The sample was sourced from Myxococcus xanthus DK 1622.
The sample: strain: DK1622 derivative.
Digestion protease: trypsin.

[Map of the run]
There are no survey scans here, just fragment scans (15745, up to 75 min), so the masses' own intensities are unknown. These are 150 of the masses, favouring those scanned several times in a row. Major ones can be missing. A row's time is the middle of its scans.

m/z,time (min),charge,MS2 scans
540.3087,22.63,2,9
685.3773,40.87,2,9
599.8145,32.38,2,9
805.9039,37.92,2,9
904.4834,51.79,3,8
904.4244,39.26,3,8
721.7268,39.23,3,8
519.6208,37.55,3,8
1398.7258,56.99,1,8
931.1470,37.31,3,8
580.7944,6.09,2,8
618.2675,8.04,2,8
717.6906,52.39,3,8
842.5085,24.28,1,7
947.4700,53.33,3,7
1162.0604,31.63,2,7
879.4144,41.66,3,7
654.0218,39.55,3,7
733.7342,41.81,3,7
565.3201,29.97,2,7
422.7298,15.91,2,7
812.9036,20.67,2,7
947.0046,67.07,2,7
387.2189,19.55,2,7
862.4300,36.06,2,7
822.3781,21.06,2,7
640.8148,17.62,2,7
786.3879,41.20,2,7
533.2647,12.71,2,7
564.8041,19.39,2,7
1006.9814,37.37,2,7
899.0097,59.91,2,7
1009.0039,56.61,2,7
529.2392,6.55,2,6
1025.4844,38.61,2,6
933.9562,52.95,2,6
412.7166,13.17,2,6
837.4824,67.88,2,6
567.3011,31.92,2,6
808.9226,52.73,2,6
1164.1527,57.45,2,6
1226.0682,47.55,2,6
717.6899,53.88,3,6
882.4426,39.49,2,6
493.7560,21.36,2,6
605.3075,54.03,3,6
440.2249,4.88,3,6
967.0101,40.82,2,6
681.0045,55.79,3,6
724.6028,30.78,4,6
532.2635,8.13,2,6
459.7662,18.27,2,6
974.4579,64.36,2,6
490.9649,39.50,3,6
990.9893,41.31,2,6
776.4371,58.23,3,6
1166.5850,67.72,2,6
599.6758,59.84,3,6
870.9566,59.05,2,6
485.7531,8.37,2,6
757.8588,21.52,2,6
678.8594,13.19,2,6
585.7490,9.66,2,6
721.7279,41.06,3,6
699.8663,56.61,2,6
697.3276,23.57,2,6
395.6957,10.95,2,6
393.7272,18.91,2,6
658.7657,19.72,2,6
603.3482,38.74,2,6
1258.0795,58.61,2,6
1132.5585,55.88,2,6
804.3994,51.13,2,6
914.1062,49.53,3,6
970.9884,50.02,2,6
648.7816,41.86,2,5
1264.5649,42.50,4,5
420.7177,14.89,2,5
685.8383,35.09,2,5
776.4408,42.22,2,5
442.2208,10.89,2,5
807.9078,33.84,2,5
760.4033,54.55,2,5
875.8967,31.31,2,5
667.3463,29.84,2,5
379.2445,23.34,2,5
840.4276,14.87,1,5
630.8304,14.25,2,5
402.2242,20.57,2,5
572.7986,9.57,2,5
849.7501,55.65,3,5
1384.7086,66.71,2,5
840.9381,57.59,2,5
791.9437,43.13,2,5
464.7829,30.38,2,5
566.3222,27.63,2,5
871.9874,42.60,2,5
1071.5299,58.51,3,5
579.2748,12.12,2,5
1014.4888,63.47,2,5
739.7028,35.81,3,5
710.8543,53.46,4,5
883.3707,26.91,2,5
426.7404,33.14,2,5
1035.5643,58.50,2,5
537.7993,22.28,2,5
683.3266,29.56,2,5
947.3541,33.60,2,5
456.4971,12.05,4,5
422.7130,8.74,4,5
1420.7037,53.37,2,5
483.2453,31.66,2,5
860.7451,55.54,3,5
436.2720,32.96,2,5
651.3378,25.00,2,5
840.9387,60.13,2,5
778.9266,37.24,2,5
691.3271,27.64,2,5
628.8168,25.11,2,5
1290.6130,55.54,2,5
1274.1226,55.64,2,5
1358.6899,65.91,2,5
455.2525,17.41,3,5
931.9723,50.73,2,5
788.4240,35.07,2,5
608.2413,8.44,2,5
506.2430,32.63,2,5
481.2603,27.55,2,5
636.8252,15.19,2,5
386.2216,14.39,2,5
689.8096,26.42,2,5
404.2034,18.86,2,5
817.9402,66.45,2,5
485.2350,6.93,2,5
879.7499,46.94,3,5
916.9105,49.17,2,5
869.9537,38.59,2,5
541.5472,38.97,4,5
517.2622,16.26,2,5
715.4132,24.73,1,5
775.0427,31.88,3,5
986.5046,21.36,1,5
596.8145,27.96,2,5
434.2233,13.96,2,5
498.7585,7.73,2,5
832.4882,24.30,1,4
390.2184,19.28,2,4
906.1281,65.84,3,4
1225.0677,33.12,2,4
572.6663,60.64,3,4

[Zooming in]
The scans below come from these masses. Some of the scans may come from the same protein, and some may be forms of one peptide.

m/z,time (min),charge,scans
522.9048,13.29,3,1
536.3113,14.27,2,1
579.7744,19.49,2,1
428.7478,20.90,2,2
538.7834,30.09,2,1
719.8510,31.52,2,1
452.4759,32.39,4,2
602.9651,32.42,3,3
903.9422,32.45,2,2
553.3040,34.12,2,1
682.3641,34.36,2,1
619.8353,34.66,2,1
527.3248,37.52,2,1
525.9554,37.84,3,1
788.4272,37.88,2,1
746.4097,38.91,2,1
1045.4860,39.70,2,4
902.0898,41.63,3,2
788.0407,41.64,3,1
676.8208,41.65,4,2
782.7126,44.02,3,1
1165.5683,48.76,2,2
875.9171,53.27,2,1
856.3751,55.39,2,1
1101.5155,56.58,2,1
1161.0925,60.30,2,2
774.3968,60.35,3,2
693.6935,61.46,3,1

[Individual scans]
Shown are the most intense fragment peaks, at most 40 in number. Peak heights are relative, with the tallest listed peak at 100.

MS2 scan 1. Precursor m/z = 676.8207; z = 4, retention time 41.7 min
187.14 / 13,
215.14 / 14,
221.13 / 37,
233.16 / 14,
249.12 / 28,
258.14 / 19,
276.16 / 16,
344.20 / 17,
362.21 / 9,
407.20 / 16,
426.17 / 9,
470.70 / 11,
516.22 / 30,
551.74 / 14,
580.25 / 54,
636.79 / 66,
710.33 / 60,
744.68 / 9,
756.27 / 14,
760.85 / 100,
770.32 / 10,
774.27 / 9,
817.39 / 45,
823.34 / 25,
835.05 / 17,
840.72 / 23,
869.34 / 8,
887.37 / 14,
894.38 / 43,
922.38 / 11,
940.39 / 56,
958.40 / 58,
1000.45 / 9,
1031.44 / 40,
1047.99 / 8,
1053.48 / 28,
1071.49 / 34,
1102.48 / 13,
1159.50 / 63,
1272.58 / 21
Peaks accounted for: y2 at 276.16 | y3 at 407.20 | y6 at 823.34 | y7 at 894.38 | y8 at 1031.44 | y8^2 at 516.22 | y9 at 1102.48 | y9^2 at 551.74 | y10 at 1159.50 | y10^2 at 580.25 | y11 at 1272.58 | y11^2 at 636.79 | y12^2 at 710.33 | y13^2 at 760.85 | y14^2 at 817.39 | y18^2 at 1047.99 | y19^3 at 744.68 | y22^3 at 840.72 | b7 at 770.32 | b9 at 958.40 | b10 at 1071.49 | y2-H2O at 258.14 | b9-H2O at 940.39 | b9-H2O^2 at 470.70 | b10-H2O at 1053.48 | internal-TI-CO at 187.14 | internal-TI at 215.14 | internal-TF-CO at 221.13 | internal-TF at 249.12 | internal-ITF-H2O at 344.20 | internal-ITF at 362.21 | internal-NSSH at 426.17
First choice: AINSSHC(+57.02)STIITFIGAHAC(+57.02)QQMEK [99%]
From: Pectinacetylesterase (MXAN_5485, Q1D145)

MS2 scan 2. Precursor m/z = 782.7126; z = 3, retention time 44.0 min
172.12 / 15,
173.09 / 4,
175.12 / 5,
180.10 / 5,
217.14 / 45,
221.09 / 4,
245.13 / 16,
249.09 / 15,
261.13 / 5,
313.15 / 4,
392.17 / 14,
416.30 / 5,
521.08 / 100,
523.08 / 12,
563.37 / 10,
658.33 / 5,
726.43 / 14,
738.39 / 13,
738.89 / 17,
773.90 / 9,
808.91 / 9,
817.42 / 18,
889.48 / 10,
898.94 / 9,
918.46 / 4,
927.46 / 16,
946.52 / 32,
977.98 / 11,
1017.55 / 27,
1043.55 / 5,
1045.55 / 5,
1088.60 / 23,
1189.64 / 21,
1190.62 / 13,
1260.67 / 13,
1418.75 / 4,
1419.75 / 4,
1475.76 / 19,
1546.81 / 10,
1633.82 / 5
Peaks accounted for: y3 at 416.30 | y4 at 563.37 | y5 at 726.43 | y6 at 889.48 | y7 at 946.52 | y8 at 1017.55 | y9 at 1088.60 | y10 at 1189.64 | y11 at 1260.67 | y13 at 1418.75 | y14 at 1475.76 | y14^2 at 738.39 | y15 at 1546.81 | y15^2 at 773.90 | y16 at 1633.82 | y16^2 at 817.42 | y17^2 at 898.94 | y18^2 at 927.46 | y19^2 at 977.98 | b2 at 245.13 | b3 at 392.17 | y16-NH3^2 at 808.91 | y18-H2O^2 at 918.46 | a2 at 217.14 | internal-TA at 173.09 | internal-GY at 221.09 | internal-M(+15.99)T at 249.09 | internal-LM(+15.99) at 261.13 | y14^2 13C at 738.89 | y13 13C at 1419.75
First choice: MLM(+15.99)TGYSAGGTATAAGYYFLRK [65%]; else M(+15.99)LMTGYSAGGTATAAGYYFLRK [35%]
Positional isomers that this scan does not fully resolve.
From: Pectinacetylesterase (MXAN_5485, Q1D145)

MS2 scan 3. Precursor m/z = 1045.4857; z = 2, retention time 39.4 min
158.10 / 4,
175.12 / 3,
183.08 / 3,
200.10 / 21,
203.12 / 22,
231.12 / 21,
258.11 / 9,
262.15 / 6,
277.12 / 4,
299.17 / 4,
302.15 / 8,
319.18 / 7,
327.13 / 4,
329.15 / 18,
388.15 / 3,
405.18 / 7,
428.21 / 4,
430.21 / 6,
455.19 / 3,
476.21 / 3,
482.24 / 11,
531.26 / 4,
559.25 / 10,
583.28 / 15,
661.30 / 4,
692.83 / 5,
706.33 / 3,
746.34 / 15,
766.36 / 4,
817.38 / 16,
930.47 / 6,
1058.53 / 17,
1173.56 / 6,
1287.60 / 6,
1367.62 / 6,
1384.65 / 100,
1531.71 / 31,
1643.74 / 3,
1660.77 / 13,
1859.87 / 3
Peaks accounted for: y1 at 175.12 | y2 at 262.15 | y4 at 482.24 | y5 at 583.28 | y6 at 746.34 | y7 at 817.38 | y8 at 930.47 | y9 at 1058.53 | y10 at 1173.56 | y11 at 1287.60 | y12 at 1384.65 | y12^2 at 692.83 | y13 at 1531.71 | y13^2 at 766.36 | y14 at 1660.77 | y16 at 1859.87 | b2 at 231.12 | b3 at 302.15 | b4 at 430.21 | b5 at 559.25 | b6 at 706.33 | y12-NH3 at 1367.62 | y14-NH3 at 1643.74 | a2 at 203.12 | a5 at 531.26 | internal-AQ at 200.10 | internal-QE at 258.11 | internal-EF at 277.12 | internal-VAQ at 299.17 | internal-PND at 327.13 | internal-AQE at 329.15 | internal-QEF at 405.18 | internal-VAQE at 428.21 | internal-PNDQ at 455.19 | internal-AQEF at 476.21
First choice: MVAQEFPNDQLAYTGYSR [99%]
From: Pectinacetylesterase (MXAN_5485, Q1D145)

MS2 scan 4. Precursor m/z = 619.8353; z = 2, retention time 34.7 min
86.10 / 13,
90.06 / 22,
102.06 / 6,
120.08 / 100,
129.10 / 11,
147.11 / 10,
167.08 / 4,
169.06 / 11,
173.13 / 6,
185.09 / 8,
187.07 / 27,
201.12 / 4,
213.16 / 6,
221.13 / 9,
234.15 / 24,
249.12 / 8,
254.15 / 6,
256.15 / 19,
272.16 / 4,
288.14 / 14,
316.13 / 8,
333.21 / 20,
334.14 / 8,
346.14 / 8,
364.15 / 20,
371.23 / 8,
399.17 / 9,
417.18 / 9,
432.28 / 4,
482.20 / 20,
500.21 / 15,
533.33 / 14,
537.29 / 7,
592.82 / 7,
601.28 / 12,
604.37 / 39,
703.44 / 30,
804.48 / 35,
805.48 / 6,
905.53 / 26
Peaks accounted for: y1 at 147.11 | y2 at 234.15 | y3 at 333.21 | y4 at 432.28 | y5 at 533.33 | y6 at 604.37 | y7 at 703.44 | y8 at 804.48 | y9 at 905.53 | b2 at 187.07 | b3 at 334.14 | y1-H2O at 129.10 | b2-H2O at 169.06 | b3-H2O at 316.13 | b4-H2O at 417.18 | a1 at 102.06 | internal-TV-CO at 173.13 | internal-TV at 201.12 | internal-FT-CO at 221.13 | internal-FT at 249.12 | internal-TVA-H2O at 254.15 | internal-TVA at 272.16 | internal-VATV at 371.23 | immonium F at 120.08
First choice: EGFTTVATVVSK [99%]
From: Acetyltransferase, GNAT family (MXAN_6704, Q1CXQ2)

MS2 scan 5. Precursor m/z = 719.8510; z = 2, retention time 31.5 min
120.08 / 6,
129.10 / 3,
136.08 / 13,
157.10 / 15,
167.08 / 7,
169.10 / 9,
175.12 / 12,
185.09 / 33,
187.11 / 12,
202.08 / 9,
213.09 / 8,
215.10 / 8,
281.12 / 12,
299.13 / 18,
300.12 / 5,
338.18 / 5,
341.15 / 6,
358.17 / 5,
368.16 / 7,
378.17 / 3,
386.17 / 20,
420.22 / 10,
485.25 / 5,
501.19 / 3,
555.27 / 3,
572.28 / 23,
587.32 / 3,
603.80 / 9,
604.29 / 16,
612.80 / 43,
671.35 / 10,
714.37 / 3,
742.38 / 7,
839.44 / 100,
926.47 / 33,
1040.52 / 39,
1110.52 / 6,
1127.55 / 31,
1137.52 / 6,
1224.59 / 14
Peaks accounted for: y1 at 175.12 | y2 at 338.18 | y3 at 485.25 | y4 at 572.28 | y5 at 671.35 | y6 at 742.38 | y7 at 839.44 | y7^2 at 420.22 | y8 at 926.47 | y9 at 1040.52 | y10 at 1127.55 | y11 at 1224.59 | y11^2 at 612.80 | b2 at 215.10 | y10-NH3 at 1110.52 | y11-H2O^2 at 603.80 | y11-NH3^2 at 604.29 | a2 at 187.11 | internal-PS-CO at 157.10 | internal-PS-H2O at 167.08 | internal-PA at 169.10 | internal-PS at 185.09 | internal-SN at 202.08 | internal-DP at 213.09 | internal-PSN-H2O at 281.12 | internal-PSN at 299.13 | internal-DPS at 300.12 | internal-PSNS at 386.17 | immonium F at 120.08 | immonium Y at 136.08
First choice: VDPSNSPAVSFYR [99%]
From: Acetyltransferase, GNAT family (MXAN_6704, Q1CXQ2)

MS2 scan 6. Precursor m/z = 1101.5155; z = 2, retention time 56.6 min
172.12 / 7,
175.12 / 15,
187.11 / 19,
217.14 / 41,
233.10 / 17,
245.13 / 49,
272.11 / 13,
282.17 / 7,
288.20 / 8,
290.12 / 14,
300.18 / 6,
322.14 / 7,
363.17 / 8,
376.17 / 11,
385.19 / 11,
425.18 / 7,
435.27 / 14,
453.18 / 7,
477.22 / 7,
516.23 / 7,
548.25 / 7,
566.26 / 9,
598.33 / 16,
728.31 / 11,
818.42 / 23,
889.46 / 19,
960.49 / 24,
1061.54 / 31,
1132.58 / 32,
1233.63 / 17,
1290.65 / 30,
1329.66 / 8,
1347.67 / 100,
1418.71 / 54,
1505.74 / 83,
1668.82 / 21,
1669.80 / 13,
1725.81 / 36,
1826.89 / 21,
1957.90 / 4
Peaks accounted for: y1 at 175.12 | y2 at 288.20 | y3 at 435.27 | y4 at 598.33 | y6 at 818.42 | y7 at 889.46 | y8 at 960.49 | y9 at 1061.54 | y10 at 1132.58 | y11 at 1233.63 | y12 at 1290.65 | y13 at 1347.67 | y14 at 1418.71 | y15 at 1505.74 | y16 at 1668.82 | y17 at 1725.81 | y18 at 1826.89 | y19 at 1957.90 | b2 at 245.13 | b3 at 376.17 | b4 at 477.22 | y13-H2O at 1329.66 | b5-H2O at 516.23 | a2 at 217.14 | internal-MT at 233.10 | internal-MTG-H2O at 272.11 | internal-MTG at 290.12 | internal-TGY at 322.14 | internal-MTGY at 453.18
First choice: MLMTGYSAGGTATAAGYYFLR [90%]
From: Pectinacetylesterase (MXAN_5485, Q1D145)

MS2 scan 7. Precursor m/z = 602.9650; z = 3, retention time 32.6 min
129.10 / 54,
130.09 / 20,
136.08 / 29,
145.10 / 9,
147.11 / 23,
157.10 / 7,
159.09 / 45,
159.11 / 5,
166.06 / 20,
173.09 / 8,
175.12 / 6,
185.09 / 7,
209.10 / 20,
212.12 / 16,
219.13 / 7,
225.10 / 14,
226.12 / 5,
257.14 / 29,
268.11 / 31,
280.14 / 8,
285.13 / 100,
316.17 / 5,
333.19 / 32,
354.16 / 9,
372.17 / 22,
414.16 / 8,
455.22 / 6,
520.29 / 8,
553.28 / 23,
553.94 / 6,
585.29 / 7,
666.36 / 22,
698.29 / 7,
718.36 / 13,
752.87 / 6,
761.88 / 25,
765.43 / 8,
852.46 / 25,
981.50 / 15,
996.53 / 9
Peaks accounted for: y1 at 147.11 | y2 at 333.19 | y4 at 553.28 | y5 at 666.36 | y6 at 765.43 | y7 at 852.46 | y8 at 981.50 | y12^2 at 718.36 | y13^2 at 761.88 | y14^3 at 553.94 | b2 at 285.13 | b3 at 372.17 | b6 at 698.29 | y1-H2O at 129.10 | y1-NH3 at 130.09 | y2-NH3 at 316.17 | y13-H2O^2 at 752.87 | b3-H2O at 354.16 | a2 at 257.14 | internal-SP-CO at 157.10 | internal-SP at 185.09 | internal-HS at 225.10 | internal-SPND at 414.16 | internal-PNDK at 455.22 | immonium Y at 136.08 | immonium W at 159.09
First choice: FHSPNDKESVLGYWK [99%]
From: Pectinacetylesterase (MXAN_5485, Q1D145)

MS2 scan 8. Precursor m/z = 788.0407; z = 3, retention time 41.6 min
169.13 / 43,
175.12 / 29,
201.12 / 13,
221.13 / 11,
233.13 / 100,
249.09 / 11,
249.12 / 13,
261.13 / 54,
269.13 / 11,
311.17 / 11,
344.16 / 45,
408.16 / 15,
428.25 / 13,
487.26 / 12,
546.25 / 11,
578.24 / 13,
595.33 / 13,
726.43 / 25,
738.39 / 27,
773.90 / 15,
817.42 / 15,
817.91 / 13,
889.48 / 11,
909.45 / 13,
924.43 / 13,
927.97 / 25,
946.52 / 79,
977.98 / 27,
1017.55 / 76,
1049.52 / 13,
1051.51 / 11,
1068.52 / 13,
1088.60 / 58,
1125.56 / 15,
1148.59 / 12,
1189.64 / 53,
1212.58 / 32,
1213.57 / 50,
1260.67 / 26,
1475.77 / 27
Peaks accounted for: y5 at 726.43 | y6 at 889.48 | y7 at 946.52 | y8 at 1017.55 | y9 at 1088.60 | y10 at 1189.64 | y10^2 at 595.33 | y11 at 1260.67 | y14 at 1475.77 | y14^2 at 738.39 | y15^2 at 773.90 | y16^2 at 817.42 | y19^2 at 977.98 | y20^2 at 1051.51 | b2 at 261.13 | b3 at 408.16 | b3-CH4SO at 344.16 | a2 at 233.13 | internal-M(+15.99)T at 249.09
First choice: M(+15.99)LM(+15.99)TGYSAGGTATAAGYYFLRK [90%]
From: Pectinacetylesterase (MXAN_5485, Q1D145)

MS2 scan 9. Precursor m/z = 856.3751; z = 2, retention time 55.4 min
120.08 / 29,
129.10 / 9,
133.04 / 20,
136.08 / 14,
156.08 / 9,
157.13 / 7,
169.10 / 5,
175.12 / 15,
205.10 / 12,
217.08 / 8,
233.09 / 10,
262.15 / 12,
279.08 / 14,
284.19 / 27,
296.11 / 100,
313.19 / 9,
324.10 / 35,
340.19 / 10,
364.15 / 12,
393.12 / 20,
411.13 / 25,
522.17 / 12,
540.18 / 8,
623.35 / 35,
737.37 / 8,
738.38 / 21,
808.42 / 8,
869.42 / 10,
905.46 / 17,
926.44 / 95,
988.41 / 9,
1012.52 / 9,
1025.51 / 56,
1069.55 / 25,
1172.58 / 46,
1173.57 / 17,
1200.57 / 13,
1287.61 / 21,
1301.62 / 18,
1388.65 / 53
Peaks accounted for: y1 at 175.12 | y2 at 262.15 | y5 at 623.35 | y6 at 738.38 | y7 at 869.42 | y8 at 926.44 | y9 at 1025.51 | y10 at 1172.58 | y11 at 1301.62 | y12 at 1388.65 | b2 at 324.10 | b3 at 411.13 | b4 at 540.18 | b3-H2O at 393.12 | b4-H2O at 522.17 | a1 at 133.04 | a2 at 296.11 | internal-SE at 217.08 | internal-SEF at 364.15 | immonium F at 120.08 | immonium Y at 136.08
First choice: C(+57.02)YSEFVGMDTFLSR [99%]
From: Pectinacetylesterase (MXAN_5485, Q1D145)

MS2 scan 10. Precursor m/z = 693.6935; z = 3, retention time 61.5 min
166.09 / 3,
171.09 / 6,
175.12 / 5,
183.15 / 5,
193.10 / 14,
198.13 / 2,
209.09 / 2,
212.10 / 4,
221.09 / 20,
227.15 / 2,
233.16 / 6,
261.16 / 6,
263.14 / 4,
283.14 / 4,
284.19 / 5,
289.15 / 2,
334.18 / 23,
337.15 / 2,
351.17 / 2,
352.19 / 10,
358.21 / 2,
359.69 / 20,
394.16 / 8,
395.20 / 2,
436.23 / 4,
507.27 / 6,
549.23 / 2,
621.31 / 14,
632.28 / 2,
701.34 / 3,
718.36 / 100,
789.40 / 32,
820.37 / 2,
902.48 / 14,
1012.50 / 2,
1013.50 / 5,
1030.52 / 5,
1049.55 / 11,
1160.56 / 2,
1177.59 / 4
Peaks accounted for: y1 at 175.12 | y3 at 436.23 | y4 at 507.27 | y5 at 621.31 | y6 at 718.36 | y6^2 at 359.69 | y7 at 789.40 | y7^2 at 395.20 | y8 at 902.48 | y9 at 1049.55 | b2 at 221.09 | b3 at 334.18 | b10 at 1030.52 | b11 at 1177.59 | y6-NH3 at 701.34 | y6-NH3^2 at 351.17 | b10-H2O at 1012.50 | b10-NH3 at 1013.50 | b11-NH3 at 1160.56 | a2 at 193.10 | internal-PN at 212.10 | internal-IF-CO at 233.16 | internal-IF at 261.16 | internal-APN at 283.14 | internal-PIF at 358.21
First choice: GYLLNDSGPIFLAPNANFR [99%]
From: Pectinacetylesterase (MXAN_5485, Q1D145)

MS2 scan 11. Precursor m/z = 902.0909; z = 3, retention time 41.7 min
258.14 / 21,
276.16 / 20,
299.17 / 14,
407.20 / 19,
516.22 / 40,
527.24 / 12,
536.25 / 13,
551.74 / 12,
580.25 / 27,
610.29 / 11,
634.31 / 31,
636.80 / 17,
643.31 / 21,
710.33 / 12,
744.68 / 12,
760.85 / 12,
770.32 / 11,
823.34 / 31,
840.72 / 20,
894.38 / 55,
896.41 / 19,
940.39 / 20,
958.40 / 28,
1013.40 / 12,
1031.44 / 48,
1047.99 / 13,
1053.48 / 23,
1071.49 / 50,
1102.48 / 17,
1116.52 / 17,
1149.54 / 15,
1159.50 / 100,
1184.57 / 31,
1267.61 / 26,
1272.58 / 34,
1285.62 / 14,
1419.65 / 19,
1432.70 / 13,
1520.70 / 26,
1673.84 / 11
The same neutral mass as scan 1, at another charge and at about the same time. Shared peaks include that scan's y10, y10^2, y11, y11^2, y12^2, y13^2, y18^2 and y22^3.
Peaks accounted for: y2 at 276.16 | y3 at 407.20 | y6 at 823.34 | y7 at 894.38 | y8 at 1031.44 | y8^2 at 516.22 | y9 at 1102.48 | y9^2 at 551.74 | y10 at 1159.50 | y10^2 at 580.25 | y11 at 1272.58 | y11^2 at 636.80 | y12 at 1419.65 | y12^2 at 710.33 | y13 at 1520.70 | y13^2 at 760.85 | y18^2 at 1047.99 | y19^2 at 1116.52 | y22^3 at 840.72 | b3 at 299.17 | b6 at 610.29 | b7 at 770.32 | b9 at 958.40 | b10 at 1071.49 | b10^2 at 536.25 | b11 at 1184.57 | b12 at 1285.62 | b12^2 at 643.31 | b13 at 1432.70 | b16 at 1673.84 | b21^2 at 1149.54 | y2-H2O at 258.14 | b9-H2O at 940.39 | b10-H2O at 1053.48 | b10-H2O^2 at 527.24 | b12-H2O at 1267.61 | b12-H2O^2 at 634.31 | p-NH3^3 at 896.41
First choice: AINSSHC(+57.02)STIITFIGAHAC(+57.02)QQMEK [99%]
From: Pectinacetylesterase (MXAN_5485, Q1D145)

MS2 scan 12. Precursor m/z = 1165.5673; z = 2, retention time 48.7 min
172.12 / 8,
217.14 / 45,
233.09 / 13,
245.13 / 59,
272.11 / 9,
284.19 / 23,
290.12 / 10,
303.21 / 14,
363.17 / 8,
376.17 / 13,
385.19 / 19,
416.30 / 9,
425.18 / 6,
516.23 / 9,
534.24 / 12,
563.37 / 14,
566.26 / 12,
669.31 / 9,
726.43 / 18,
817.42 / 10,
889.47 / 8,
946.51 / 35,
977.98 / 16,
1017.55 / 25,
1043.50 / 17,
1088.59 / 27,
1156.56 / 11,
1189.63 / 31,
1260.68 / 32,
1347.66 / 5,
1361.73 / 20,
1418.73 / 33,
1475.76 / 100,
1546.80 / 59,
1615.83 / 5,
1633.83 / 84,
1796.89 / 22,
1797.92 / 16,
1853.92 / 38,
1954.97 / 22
Against scan 8, the neutral mass is about 31.98 Da lighter. Shared peaks include scan 8's y7, y8, y9, y10, y11, y14, y16^2 and y19^2. Shifted by that mass: that scan's b3 to 376.17.
Peaks accounted for: y2 at 303.21 | y3 at 416.30 | y4 at 563.37 | y5 at 726.43 | y7 at 946.51 | y8 at 1017.55 | y9 at 1088.59 | y10 at 1189.63 | y11 at 1260.68 | y12 at 1361.73 | y13 at 1418.73 | y14 at 1475.76 | y15 at 1546.80 | y16 at 1633.83 | y16^2 at 817.42 | y17 at 1796.89 | y18 at 1853.92 | y19 at 1954.97 | y19^2 at 977.98 | y20^2 at 1043.50 | b2 at 245.13 | b3 at 376.17 | b5 at 534.24 | y16-H2O at 1615.83 | b5-H2O at 516.23 | a2 at 217.14 | p-H2O^2 at 1156.56 | internal-MT at 233.09 | internal-MTG-H2O at 272.11 | internal-MTG at 290.12
First choice: MLMTGYSAGGTATAAGYYFLRK [99%]
From: Pectinacetylesterase (MXAN_5485, Q1D145)

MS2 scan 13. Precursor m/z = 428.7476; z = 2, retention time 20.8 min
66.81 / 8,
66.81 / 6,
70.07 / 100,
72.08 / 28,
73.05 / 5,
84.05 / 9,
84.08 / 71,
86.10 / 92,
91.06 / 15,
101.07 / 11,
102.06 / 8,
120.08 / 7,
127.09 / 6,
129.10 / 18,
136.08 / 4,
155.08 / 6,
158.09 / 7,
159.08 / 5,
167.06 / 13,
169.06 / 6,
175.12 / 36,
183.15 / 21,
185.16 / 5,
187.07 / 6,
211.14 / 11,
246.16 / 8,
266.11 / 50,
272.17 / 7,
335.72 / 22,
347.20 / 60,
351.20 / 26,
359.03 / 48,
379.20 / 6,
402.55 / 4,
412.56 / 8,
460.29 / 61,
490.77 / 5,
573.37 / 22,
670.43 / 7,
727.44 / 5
Peaks accounted for: y1 at 175.12 | y2 at 246.16 | y3 at 347.20 | y4 at 460.29 | y5 at 573.37 | y6 at 670.43 | y6^2 at 335.72 | y7 at 727.44 | b2 at 187.07 | y1-NH3 at 158.09 | b2-H2O at 169.06 | b3-H2O at 266.11 | b4-H2O at 379.20 | a1 at 102.06 | a2 at 159.08 | internal-GP-CO at 127.09 | internal-GP at 155.08 | internal-PL-CO at 183.15 | internal-PL at 211.14 | immonium P at 70.07 | immonium E-H2O at 84.05 | immonium L/I at 86.10
First choice: EGPLLTAR [99%]
From: HTH HARE-type domain-containing protein (MXAN_4155, Q1D4U3)

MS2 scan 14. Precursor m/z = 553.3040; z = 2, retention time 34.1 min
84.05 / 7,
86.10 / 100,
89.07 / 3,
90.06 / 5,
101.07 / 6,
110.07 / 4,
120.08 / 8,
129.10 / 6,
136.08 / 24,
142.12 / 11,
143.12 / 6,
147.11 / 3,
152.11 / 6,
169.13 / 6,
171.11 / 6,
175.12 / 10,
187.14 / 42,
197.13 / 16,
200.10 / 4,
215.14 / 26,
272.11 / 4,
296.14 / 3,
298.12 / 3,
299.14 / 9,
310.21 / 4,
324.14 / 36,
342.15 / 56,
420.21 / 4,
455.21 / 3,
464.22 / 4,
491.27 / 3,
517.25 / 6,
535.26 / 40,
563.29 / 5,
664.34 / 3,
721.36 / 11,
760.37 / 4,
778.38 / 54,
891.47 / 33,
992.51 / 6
Peaks accounted for: y1 at 175.12 | y4 at 563.29 | y5 at 664.34 | y6 at 721.36 | y7 at 778.38 | y8 at 891.47 | y9 at 992.51 | b2 at 215.14 | y7-H2O at 760.37 | b2-H2O at 197.13 | b3-H2O at 310.21 | a2 at 187.14 | internal-LG-CO at 143.12 | internal-LG at 171.11 | immonium L/I at 86.10
First choice: LTLGGTTTWR [99%]
From: Outer membrane protein beta-barrel domain-containing protein (MXAN_4092, Q1D503)

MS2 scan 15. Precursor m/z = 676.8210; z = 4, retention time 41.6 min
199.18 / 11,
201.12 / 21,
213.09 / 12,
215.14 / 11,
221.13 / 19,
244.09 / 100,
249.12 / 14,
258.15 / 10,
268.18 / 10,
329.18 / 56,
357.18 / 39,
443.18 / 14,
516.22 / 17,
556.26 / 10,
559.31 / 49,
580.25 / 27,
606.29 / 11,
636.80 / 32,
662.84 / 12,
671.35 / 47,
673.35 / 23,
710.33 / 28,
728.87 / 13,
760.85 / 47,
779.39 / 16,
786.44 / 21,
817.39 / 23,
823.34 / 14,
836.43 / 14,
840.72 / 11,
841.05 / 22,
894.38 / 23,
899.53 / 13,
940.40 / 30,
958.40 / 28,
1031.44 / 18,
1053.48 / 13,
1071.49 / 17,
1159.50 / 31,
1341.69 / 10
Same precursor as scan 1 and at about the same time. The peaks in common include scan 1's y8^2, y10, y10^2, y11^2, y12^2, y13^2, y14^2 and y22^3.
Peaks accounted for: y6 at 823.34 | y7 at 894.38 | y8 at 1031.44 | y8^2 at 516.22 | y10 at 1159.50 | y10^2 at 580.25 | y11^2 at 636.80 | y12^2 at 710.33 | y13^2 at 760.85 | y14^2 at 817.39 | y22^3 at 840.72 | b9 at 958.40 | b10 at 1071.49 | y2-H2O at 258.15 | b9-H2O at 940.40 | b10-H2O at 1053.48 | y22^3 13C at 841.05
First choice: AINSSHC(+57.02)STIITFIGAHAC(+57.02)QQMEK [90%]
From: Pectinacetylesterase (MXAN_5485, Q1D145)

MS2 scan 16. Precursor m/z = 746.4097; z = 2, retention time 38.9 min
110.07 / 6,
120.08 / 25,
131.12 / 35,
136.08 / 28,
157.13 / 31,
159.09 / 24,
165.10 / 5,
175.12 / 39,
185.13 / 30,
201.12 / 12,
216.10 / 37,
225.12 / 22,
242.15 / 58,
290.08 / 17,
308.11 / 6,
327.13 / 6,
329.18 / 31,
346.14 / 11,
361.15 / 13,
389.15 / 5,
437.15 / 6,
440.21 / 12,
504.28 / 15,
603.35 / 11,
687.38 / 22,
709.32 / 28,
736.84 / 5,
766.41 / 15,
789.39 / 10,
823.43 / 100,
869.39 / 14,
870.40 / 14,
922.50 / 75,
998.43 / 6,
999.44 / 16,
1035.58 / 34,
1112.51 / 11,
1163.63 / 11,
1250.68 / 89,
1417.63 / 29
Peaks accounted for: y1 at 175.12 | y4 at 504.28 | y5 at 603.35 | y6 at 766.41 | y7 at 823.43 | y8 at 922.50 | y9 at 1035.58 | y10 at 1163.63 | y11 at 1250.68 | b2 at 242.15 | b3 at 329.18 | b2-NH3 at 225.12 | b4-NH3 at 440.21 | internal-VT at 201.12 | internal-QS at 216.10 | immonium Y at 136.08
First choice: LQSQLVGYVTVER [99%]
From: Acetyltransferase, GNAT family (MXAN_6704, Q1CXQ2)

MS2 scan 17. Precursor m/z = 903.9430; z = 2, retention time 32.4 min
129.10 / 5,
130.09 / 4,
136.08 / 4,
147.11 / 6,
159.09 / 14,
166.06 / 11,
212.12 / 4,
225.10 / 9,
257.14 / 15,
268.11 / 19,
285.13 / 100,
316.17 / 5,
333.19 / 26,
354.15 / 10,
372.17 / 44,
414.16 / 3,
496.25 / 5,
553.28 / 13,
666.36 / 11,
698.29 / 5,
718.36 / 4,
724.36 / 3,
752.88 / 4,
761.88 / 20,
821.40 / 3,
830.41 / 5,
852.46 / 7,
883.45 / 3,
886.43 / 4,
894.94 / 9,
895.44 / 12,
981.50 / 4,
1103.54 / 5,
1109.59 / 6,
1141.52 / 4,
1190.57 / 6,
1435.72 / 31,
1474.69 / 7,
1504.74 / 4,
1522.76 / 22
The same neutral mass as scan 7, at another charge and at about the same time. Shared peaks include that scan's y1, y2, y4, y5, y7, y8, y12^2 and y13^2.
Peaks accounted for: y1 at 147.11 | y2 at 333.19 | y3 at 496.25 | y4 at 553.28 | y5 at 666.36 | y7 at 852.46 | y8 at 981.50 | y9 at 1109.59 | y12 at 1435.72 | y12^2 at 718.36 | y13 at 1522.76 | y13^2 at 761.88 | y14^2 at 830.41 | b2 at 285.13 | b3 at 372.17 | b6 at 698.29 | b10 at 1141.52 | b13 at 1474.69 | y1-H2O at 129.10 | y1-NH3 at 130.09 | y2-NH3 at 316.17 | y13-H2O at 1504.74 | y13-H2O^2 at 752.88 | y14-H2O^2 at 821.40 | b3-H2O at 354.15 | a2 at 257.14 | p-H2O^2 at 894.94 | p-NH3^2 at 895.44 | internal-HS at 225.10 | internal-SPND at 414.16 | immonium Y at 136.08 | immonium W at 159.09
First choice: FHSPNDKESVLGYWK [99%]
From: Pectinacetylesterase (MXAN_5485, Q1D145)

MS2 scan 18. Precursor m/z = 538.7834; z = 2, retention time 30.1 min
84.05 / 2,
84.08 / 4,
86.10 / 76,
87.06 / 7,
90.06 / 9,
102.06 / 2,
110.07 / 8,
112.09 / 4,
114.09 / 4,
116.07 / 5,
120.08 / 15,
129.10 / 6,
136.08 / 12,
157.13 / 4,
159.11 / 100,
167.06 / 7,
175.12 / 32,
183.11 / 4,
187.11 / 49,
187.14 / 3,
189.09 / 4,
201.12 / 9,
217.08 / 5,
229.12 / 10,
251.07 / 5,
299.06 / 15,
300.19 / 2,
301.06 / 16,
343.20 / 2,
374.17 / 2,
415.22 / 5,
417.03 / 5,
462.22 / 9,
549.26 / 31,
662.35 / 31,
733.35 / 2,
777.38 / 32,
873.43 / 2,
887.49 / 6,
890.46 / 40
Peaks accounted for: y1 at 175.12 | y4 at 462.22 | y5 at 549.26 | y6 at 662.35 | y7 at 777.38 | y8 at 890.46 | b2 at 187.11 | b3 at 300.19 | b4 at 415.22 | y3-NH3 at 374.17 | y8-NH3 at 873.43 | a2 at 159.11 | internal-LS-H2O at 183.11 | internal-TD-CO at 189.09 | internal-LS at 201.12 | internal-TD at 217.08 | internal-LD at 229.12 | immonium L/I at 86.10 | immonium R-NH3 at 112.09
First choice: SVLDLSATDR [99%]
From: ABC transporter, ATP-binding protein (MXAN_7145, Q1CWG5)

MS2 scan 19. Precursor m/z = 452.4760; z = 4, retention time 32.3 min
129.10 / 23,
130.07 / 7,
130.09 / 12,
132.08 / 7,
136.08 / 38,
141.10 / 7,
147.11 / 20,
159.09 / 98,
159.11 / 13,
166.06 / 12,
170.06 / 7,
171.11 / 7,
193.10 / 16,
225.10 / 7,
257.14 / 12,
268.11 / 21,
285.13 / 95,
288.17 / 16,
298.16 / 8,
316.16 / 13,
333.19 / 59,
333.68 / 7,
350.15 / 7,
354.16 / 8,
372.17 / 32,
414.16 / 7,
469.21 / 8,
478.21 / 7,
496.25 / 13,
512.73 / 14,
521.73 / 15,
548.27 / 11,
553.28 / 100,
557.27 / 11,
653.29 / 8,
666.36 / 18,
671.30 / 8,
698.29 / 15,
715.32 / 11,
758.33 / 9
The same neutral mass as scan 7, in a different charge state and at about the same time. Recurring here: that scan's b2, b3, b6, y1, y2, y4 and y5.
Peaks accounted for: y1 at 147.11 | y2 at 333.19 | y3 at 496.25 | y4 at 553.28 | y5 at 666.36 | y5^2 at 333.68 | b2 at 285.13 | b3 at 372.17 | b6 at 698.29 | b8^2 at 478.21 | b9^2 at 521.73 | y1-H2O at 129.10 | y1-NH3 at 130.09 | y2-NH3 at 316.16 | b3-H2O at 354.16 | b9-H2O^2 at 512.73 | a2 at 257.14 | internal-LG at 171.11 | internal-HS at 225.10 | internal-YW at 350.15 | internal-PNDKES at 671.30 | immonium Y at 136.08 | immonium W at 159.09
First choice: FHSPNDKESVLGYWK [99%]
From: Pectinacetylesterase (MXAN_5485, Q1D145)

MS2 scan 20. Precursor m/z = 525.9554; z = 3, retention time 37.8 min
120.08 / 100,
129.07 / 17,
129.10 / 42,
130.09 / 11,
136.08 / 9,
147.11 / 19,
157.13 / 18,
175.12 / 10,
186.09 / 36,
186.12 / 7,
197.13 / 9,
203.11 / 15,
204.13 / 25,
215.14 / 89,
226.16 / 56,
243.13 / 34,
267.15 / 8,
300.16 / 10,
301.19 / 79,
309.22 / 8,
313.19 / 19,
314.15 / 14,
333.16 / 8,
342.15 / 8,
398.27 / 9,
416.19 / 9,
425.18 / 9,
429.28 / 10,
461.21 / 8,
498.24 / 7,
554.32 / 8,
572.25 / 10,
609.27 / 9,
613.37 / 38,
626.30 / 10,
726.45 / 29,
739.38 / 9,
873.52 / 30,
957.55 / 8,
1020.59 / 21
Peaks accounted for: y1 at 147.11 | y2 at 204.13 | y3 at 301.19 | y4 at 429.28 | y6 at 613.37 | y7 at 726.45 | y8 at 873.52 | y9 at 1020.59 | b2 at 243.13 | b3 at 300.16 | y1-H2O at 129.10 | y1-NH3 at 130.09 | y2-H2O at 186.12 | a2 at 215.14 | internal-GA at 129.07 | internal-GQ at 186.09 | internal-PK at 226.16 | internal-SPK at 313.19 | internal-GAGQ at 314.15 | internal-GQF at 333.16 | immonium F at 120.08
First choice: LEGAGQFFLSPKPGK [99%]
From: Outer membrane protein beta-barrel domain-containing protein (MXAN_4092, Q1D503)

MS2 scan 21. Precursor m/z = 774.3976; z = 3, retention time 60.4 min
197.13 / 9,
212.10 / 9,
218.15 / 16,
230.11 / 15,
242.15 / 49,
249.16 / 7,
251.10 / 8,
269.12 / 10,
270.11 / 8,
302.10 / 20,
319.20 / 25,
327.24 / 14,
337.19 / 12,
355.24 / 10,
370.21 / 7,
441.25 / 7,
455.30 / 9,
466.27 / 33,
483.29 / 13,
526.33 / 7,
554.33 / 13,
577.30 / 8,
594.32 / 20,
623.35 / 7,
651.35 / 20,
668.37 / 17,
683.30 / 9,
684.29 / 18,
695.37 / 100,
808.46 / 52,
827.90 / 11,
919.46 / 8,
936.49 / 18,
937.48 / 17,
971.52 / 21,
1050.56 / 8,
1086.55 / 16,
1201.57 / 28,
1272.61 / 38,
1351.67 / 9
Peaks accounted for: y2 at 218.15 | y3 at 319.20 | y4 at 466.27 | y5 at 594.32 | y6 at 695.37 | y7 at 808.46 | y8 at 971.52 | y9 at 1086.55 | y10 at 1201.57 | y11 at 1272.61 | b3 at 242.15 | b4 at 355.24 | b6 at 483.29 | b7 at 554.33 | b8 at 668.37 | b11 at 936.49 | y5-NH3 at 577.30 | b8-NH3 at 651.35 | b11-NH3 at 919.46 | a4 at 327.24 | a6 at 455.30 | a7 at 526.33 | internal-NP at 212.10 | internal-TQ at 230.11 | internal-PNG at 269.12 | internal-ADD at 302.10
First choice: AGLLGAANPNGIADDYITQFTAK [99%]
From: Pectinacetylesterase (MXAN_5485, Q1D145)

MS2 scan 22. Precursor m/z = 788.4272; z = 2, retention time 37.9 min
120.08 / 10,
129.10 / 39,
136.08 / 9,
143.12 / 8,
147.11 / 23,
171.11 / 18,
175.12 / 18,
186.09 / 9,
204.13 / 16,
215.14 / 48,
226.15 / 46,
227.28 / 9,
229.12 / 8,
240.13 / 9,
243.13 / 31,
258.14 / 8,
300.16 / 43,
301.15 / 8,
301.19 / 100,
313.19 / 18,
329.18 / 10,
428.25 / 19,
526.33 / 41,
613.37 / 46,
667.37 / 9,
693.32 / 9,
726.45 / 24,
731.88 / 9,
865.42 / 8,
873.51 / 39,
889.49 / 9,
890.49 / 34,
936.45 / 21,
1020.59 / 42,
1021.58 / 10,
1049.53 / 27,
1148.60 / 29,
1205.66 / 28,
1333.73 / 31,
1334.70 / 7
The same neutral mass as scan 20, in a different charge state and at about the same time. Recurring here: scan 20's b3, y1, y2, y3, y6, y7, y8 and y9.
Peaks accounted for: y1 at 147.11 | y2 at 204.13 | y3 at 301.19 | y5 at 526.33 | y6 at 613.37 | y7 at 726.45 | y8 at 873.51 | y9 at 1020.59 | y11 at 1205.66 | y13 at 1333.73 | y13^2 at 667.37 | y14^2 at 731.88 | b2 at 243.13 | b3 at 300.16 | y1-H2O at 129.10 | a2 at 215.14 | internal-GQ at 186.09 | internal-PK at 226.15 | internal-SPK at 313.19 | immonium F at 120.08
First choice: LEGAGQFFLSPKPGK [99%]
From: Outer membrane protein beta-barrel domain-containing protein (MXAN_4092, Q1D503)

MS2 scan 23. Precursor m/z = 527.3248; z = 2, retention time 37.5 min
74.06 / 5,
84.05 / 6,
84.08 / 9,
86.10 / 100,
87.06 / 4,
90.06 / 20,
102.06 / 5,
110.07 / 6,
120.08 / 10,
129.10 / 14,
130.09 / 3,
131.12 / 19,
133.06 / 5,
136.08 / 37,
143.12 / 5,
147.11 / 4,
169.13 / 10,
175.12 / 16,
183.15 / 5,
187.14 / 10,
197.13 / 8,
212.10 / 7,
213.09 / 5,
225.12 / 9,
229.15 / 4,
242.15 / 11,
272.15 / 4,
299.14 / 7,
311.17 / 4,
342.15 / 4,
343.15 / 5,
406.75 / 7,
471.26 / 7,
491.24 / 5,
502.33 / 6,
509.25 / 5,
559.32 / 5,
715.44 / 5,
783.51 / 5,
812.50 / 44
Peaks accounted for: y1 at 175.12 | y4 at 502.33 | y6 at 715.44 | y7 at 812.50 | y7^2 at 406.75 | b2 at 242.15 | b2-NH3 at 225.12 | internal-PN at 212.10 | internal-PNV at 311.17 | immonium T at 74.06 | immonium Q-NH3 at 84.05 | immonium L/I at 86.10 | immonium N at 87.06
First choice: LQPNVLTLR [99%]
From: Glucose-6-phosphate 1-dehydrogenase (zwf, Q1DDQ9)

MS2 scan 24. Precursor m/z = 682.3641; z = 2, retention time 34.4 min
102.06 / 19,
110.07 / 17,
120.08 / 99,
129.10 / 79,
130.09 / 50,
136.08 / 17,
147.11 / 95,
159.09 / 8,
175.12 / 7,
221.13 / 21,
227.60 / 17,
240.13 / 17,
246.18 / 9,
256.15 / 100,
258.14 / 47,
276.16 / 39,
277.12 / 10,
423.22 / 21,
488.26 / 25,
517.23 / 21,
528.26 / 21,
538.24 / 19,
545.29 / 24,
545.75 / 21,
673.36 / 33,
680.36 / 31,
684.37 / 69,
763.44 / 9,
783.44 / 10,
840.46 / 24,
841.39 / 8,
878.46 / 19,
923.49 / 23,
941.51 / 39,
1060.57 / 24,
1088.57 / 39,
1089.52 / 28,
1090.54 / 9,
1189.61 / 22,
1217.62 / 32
Peaks accounted for: y1 at 147.11 | y2 at 276.16 | y3 at 423.22 | y6 at 680.36 | b6 at 684.37 | b7 at 783.44 | b8 at 840.46 | b9 at 941.51 | b10 at 1088.57 | b11 at 1217.62 | y1-H2O at 129.10 | y1-NH3 at 130.09 | y2-H2O at 258.14 | y11-H2O at 1189.61 | b9-H2O at 923.49 | p-H2O^2 at 673.36 | internal-FE at 277.12 | immonium E at 102.06 | immonium F at 120.08
First choice: RLGELDVGTFEK [99%]
From: HTH HARE-type domain-containing protein (MXAN_4155, Q1D4U3)

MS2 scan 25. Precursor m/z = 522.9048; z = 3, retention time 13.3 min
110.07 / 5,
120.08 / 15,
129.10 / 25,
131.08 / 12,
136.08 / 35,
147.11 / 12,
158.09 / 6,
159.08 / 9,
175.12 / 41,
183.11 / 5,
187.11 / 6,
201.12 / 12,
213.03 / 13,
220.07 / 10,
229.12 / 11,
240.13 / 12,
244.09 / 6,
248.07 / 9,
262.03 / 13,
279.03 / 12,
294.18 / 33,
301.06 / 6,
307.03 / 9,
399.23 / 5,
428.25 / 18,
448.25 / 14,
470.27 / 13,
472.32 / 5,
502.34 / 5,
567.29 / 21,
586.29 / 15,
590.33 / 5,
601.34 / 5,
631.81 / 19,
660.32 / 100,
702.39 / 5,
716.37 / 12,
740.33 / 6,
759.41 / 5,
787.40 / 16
Peaks accounted for: y1 at 175.12 | y5 at 586.29 | y7^2 at 428.25 | y9^2 at 567.29 | y10^2 at 631.81 | y11^2 at 660.32 | y12^2 at 740.33 | b2 at 248.07 | y1-NH3 at 158.09 | a2 at 220.07 | internal-NE at 244.09 | immonium Y at 136.08
First choice: SC(+57.02)GEYDRLPANER [99%]
From: Outer membrane protein beta-barrel domain-containing protein (MXAN_4092, Q1D503)

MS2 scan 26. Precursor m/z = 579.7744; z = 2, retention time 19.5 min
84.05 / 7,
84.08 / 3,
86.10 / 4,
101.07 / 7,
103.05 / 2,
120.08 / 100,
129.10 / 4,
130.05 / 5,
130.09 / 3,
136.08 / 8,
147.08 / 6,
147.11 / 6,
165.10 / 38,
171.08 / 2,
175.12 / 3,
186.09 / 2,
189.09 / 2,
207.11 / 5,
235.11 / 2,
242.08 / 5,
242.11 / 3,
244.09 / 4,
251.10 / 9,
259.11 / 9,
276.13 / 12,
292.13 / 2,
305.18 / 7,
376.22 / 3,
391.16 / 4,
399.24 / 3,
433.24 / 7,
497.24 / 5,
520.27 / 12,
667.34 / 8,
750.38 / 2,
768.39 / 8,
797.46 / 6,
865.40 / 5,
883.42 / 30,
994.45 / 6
Peaks accounted for: y1 at 147.11 | y3 at 305.18 | y4 at 376.22 | y5 at 433.24 | y6 at 520.27 | y7 at 667.34 | y8 at 768.39 | y9 at 883.42 | b2 at 276.13 | b3 at 391.16 | y1-H2O at 129.10 | y1-NH3 at 130.09 | y8-H2O at 750.38 | y9-H2O at 865.40 | y10-NH3 at 994.45 | y10-H2O^2 at 497.24 | b2-NH3 at 259.11 | internal-FS-CO at 207.11 | internal-FS at 235.11 | internal-QD at 244.09 | internal-FSG at 292.13 | immonium Q-NH3 at 84.05 | immonium K-NH3 at 84.08 | immonium Q at 101.07 | immonium F at 120.08
First choice: FQDTFSGAGTK [99%]
From: Outer membrane protein beta-barrel domain-containing protein (MXAN_4092, Q1D503)

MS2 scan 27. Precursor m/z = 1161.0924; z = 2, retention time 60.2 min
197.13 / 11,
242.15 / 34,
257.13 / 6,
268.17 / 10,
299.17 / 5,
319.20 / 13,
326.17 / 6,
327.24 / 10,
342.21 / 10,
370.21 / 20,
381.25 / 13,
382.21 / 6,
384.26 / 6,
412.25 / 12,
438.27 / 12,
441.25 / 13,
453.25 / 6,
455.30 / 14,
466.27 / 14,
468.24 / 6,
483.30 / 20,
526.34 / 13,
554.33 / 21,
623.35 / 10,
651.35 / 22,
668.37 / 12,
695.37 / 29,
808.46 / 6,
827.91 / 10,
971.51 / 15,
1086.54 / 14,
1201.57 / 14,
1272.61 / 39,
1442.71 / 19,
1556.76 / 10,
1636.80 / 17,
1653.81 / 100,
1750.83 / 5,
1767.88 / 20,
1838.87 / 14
The same neutral mass as scan 21, at another charge and at about the same time. The peaks in common include that scan's y3, y4, y6, y7, y8, y9, y10 and y11.
Peaks accounted for: y3 at 319.20 | y4 at 466.27 | y6 at 695.37 | y7 at 808.46 | y8 at 971.51 | y9 at 1086.54 | y10 at 1201.57 | y11 at 1272.61 | y13 at 1442.71 | y14 at 1556.76 | y15 at 1653.81 | y17 at 1838.87 | b3 at 242.15 | b5 at 412.25 | b6 at 483.30 | b7 at 554.33 | b8 at 668.37 | y15-NH3 at 1636.80 | y16-NH3 at 1750.83 | b8-NH3 at 651.35 | a5 at 384.26 | a6 at 455.30 | a7 at 526.34 | internal-AAN at 257.13 | internal-PNGI at 382.21 | internal-PNGIA at 453.25
First choice: AGLLGAANPNGIADDYITQFTAK [98%]
From: Pectinacetylesterase (MXAN_5485, Q1D145)

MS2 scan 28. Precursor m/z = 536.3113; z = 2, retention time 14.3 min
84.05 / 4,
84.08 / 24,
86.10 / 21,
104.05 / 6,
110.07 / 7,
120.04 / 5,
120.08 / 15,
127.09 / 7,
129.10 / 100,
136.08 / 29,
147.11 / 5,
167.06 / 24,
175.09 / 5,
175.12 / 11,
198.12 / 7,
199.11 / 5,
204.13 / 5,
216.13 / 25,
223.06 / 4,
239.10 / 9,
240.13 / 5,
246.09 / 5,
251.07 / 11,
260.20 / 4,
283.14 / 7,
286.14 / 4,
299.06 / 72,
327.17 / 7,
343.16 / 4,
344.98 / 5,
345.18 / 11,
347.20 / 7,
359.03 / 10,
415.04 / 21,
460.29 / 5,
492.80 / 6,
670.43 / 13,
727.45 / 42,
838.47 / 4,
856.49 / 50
Compared with scan 13, the neutral mass is about 215.13 Da heavier. Shared peaks include scan 13's y1, y3, y4, y6 and y7.
Peaks accounted for: y1 at 175.12 | y3 at 347.20 | y4 at 460.29 | y6 at 670.43 | y7 at 727.45 | y8 at 856.49 | y9^2 at 492.80 | b2 at 216.13 | b3 at 345.18 | y8-H2O at 838.47 | b2-H2O at 198.12 | b2-NH3 at 199.11 | b3-H2O at 327.17 | immonium E-H2O at 84.05 | immonium K-NH3 at 84.08 | immonium L/I at 86.10
First choice: SKEGPLLTAR [99%]
From: HTH HARE-type domain-containing protein (MXAN_4155, Q1D4U3)

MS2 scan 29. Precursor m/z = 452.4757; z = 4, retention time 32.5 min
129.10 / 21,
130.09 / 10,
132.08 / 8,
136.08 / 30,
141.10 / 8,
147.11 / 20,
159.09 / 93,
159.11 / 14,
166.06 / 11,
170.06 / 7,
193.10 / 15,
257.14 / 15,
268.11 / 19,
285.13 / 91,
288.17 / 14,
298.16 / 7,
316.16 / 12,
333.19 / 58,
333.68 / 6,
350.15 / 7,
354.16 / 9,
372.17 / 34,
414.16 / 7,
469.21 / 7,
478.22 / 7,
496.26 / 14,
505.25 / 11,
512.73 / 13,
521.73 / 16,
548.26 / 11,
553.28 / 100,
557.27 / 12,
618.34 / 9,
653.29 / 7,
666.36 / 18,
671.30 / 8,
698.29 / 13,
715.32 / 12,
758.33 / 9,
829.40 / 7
Same neutral mass as scan 7, at another charge and at about the same time. Shared peaks include scan 7's b2, b3, b6, y1, y2, y4 and y5.
Peaks accounted for: y1 at 147.11 | y2 at 333.19 | y3 at 496.26 | y4 at 553.28 | y5 at 666.36 | y5^2 at 333.68 | b2 at 285.13 | b3 at 372.17 | b6 at 698.29 | b8^2 at 478.22 | b9^2 at 521.73 | y1-H2O at 129.10 | y1-NH3 at 130.09 | y2-NH3 at 316.16 | b3-H2O at 354.16 | b9-H2O^2 at 512.73 | a2 at 257.14 | internal-YW at 350.15 | internal-SPND at 414.16 | internal-PNDKES at 671.30 | immonium Y at 136.08 | immonium W at 159.09
First choice: FHSPNDKESVLGYWK [99%]
From: Pectinacetylesterase (MXAN_5485, Q1D145)

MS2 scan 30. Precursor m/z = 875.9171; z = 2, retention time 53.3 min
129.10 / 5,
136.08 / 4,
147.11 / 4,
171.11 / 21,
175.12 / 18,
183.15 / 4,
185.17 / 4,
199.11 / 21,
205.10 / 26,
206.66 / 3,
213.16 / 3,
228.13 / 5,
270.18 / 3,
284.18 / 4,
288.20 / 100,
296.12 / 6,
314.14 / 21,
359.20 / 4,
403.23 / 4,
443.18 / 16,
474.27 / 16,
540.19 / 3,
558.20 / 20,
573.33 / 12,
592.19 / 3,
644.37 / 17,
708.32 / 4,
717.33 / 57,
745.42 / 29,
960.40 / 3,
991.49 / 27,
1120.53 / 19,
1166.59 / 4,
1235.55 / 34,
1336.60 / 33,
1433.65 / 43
Peaks accounted for: y1 at 175.12 | y2 at 288.20 | y3 at 403.23 | y4 at 474.27 | y5 at 573.33 | y6 at 644.37 | y7 at 745.42 | y9 at 991.49 | y10 at 1120.53 | y11 at 1235.55 | y12 at 1336.60 | y13 at 1433.65 | y13^2 at 717.33 | b2 at 205.10 | y13-H2O^2 at 708.32 | internal-GL at 171.11 | internal-PT at 199.11 | internal-PTD-H2O at 296.12 | internal-PTD at 314.14 | internal-PTDE at 443.18 | internal-PTDED at 558.20
First choice: FGLPTDEDMTAVADLR [99%]
From: Acetyltransferase, GNAT family (MXAN_6704, Q1CXQ2)

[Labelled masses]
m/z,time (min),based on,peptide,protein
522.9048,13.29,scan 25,SC(+57.02)GEYDRLPANER,Outer membrane protein beta-barrel domain-containing protein (Q1D503)
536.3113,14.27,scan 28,SKEGPLLTAR,HTH HARE-type domain-containing protein (Q1D4U3)
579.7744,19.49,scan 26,FQDTFSGAGTK,Outer membrane protein beta-barrel domain-containing protein (Q1D503)
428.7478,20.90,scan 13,EGPLLTAR,HTH HARE-type domain-containing protein (Q1D4U3)
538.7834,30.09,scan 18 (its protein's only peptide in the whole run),SVLDLSATDR,"ABC transporter, ATP-binding protein (Q1CWG5) (rests on one peptide)"
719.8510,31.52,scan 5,VDPSNSPAVSFYR,"Acetyltransferase, GNAT family (Q1CXQ2)"
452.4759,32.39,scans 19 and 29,FHSPNDKESVLGYWK,Pectinacetylesterase (Q1D145)
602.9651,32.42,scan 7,FHSPNDKESVLGYWK,Pectinacetylesterase (Q1D145)
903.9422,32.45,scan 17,FHSPNDKESVLGYWK,Pectinacetylesterase (Q1D145)
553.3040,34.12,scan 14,LTLGGTTTWR,Outer membrane protein beta-barrel domain-containing protein (Q1D503)
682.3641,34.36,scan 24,RLGELDVGTFEK,HTH HARE-type domain-containing protein (Q1D4U3)
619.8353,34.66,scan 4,EGFTTVATVVSK,"Acetyltransferase, GNAT family (Q1CXQ2)"
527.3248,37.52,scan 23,LQPNVLTLR,zwf
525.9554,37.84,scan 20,LEGAGQFFLSPKPGK,Outer membrane protein beta-barrel domain-containing protein (Q1D503)
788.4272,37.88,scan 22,LEGAGQFFLSPKPGK,Outer membrane protein beta-barrel domain-containing protein (Q1D503)
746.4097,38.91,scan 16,LQSQLVGYVTVER,"Acetyltransferase, GNAT family (Q1CXQ2)"
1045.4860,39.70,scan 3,MVAQEFPNDQLAYTGYSR,Pectinacetylesterase (Q1D145)
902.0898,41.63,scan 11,AINSSHC(+57.02)STIITFIGAHAC(+57.02)QQMEK,Pectinacetylesterase (Q1D145)
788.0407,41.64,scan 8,M(+15.99)LM(+15.99)TGYSAGGTATAAGYYFLRK,Pectinacetylesterase (Q1D145)
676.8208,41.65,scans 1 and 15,AINSSHC(+57.02)STIITFIGAHAC(+57.02)QQMEK,Pectinacetylesterase (Q1D145)
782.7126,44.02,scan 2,MLM(+15.99)TGYSAGGTATAAGYYFLRK (site uncertain),Pectinacetylesterase (Q1D145)
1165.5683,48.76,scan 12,MLMTGYSAGGTATAAGYYFLRK,Pectinacetylesterase (Q1D145)
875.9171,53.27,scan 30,FGLPTDEDMTAVADLR,"Acetyltransferase, GNAT family (Q1CXQ2)"
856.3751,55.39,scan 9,C(+57.02)YSEFVGMDTFLSR,Pectinacetylesterase (Q1D145)
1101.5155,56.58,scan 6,MLMTGYSAGGTATAAGYYFLR,Pectinacetylesterase (Q1D145)
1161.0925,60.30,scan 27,AGLLGAANPNGIADDYITQFTAK,Pectinacetylesterase (Q1D145)
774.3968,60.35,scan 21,AGLLGAANPNGIADDYITQFTAK,Pectinacetylesterase (Q1D145)
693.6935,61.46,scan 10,GYLLNDSGPIFLAPNANFR,Pectinacetylesterase (Q1D145)

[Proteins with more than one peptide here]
- Scans 1, 2, 3, 6, 7, 8, 9, 10, 11, 12, 15, 17, 19, 21, 27 and 29: 8 peptides of Pectinacetylesterase (MXAN_5485, Q1D145). These scans cover residues 89-111, 195-216, 223-241, 277-294, 306-320, 345-368 and 386-399 of its 436 residues.
- Scans 4, 5, 16 and 30: 4 peptides of Acetyltransferase, GNAT family (MXAN_6704, Q1CXQ2). These scans cover residues 33-48, 80-92, 140-152 and 154-165 of its 178 residues.
- Scans 13, 24 and 28: 3 peptides of HTH HARE-type domain-containing protein (MXAN_4155, Q1D4U3). These scans cover residues 282-293 and 313-322 of its 807 residues.
- Scans 14, 20, 22, 25 and 26: 4 peptides of Outer membrane protein beta-barrel domain-containing protein (MXAN_4092, Q1D503). These scans cover residues 91-100, 110-122, 260-274 and 324-334 of its 358 residues.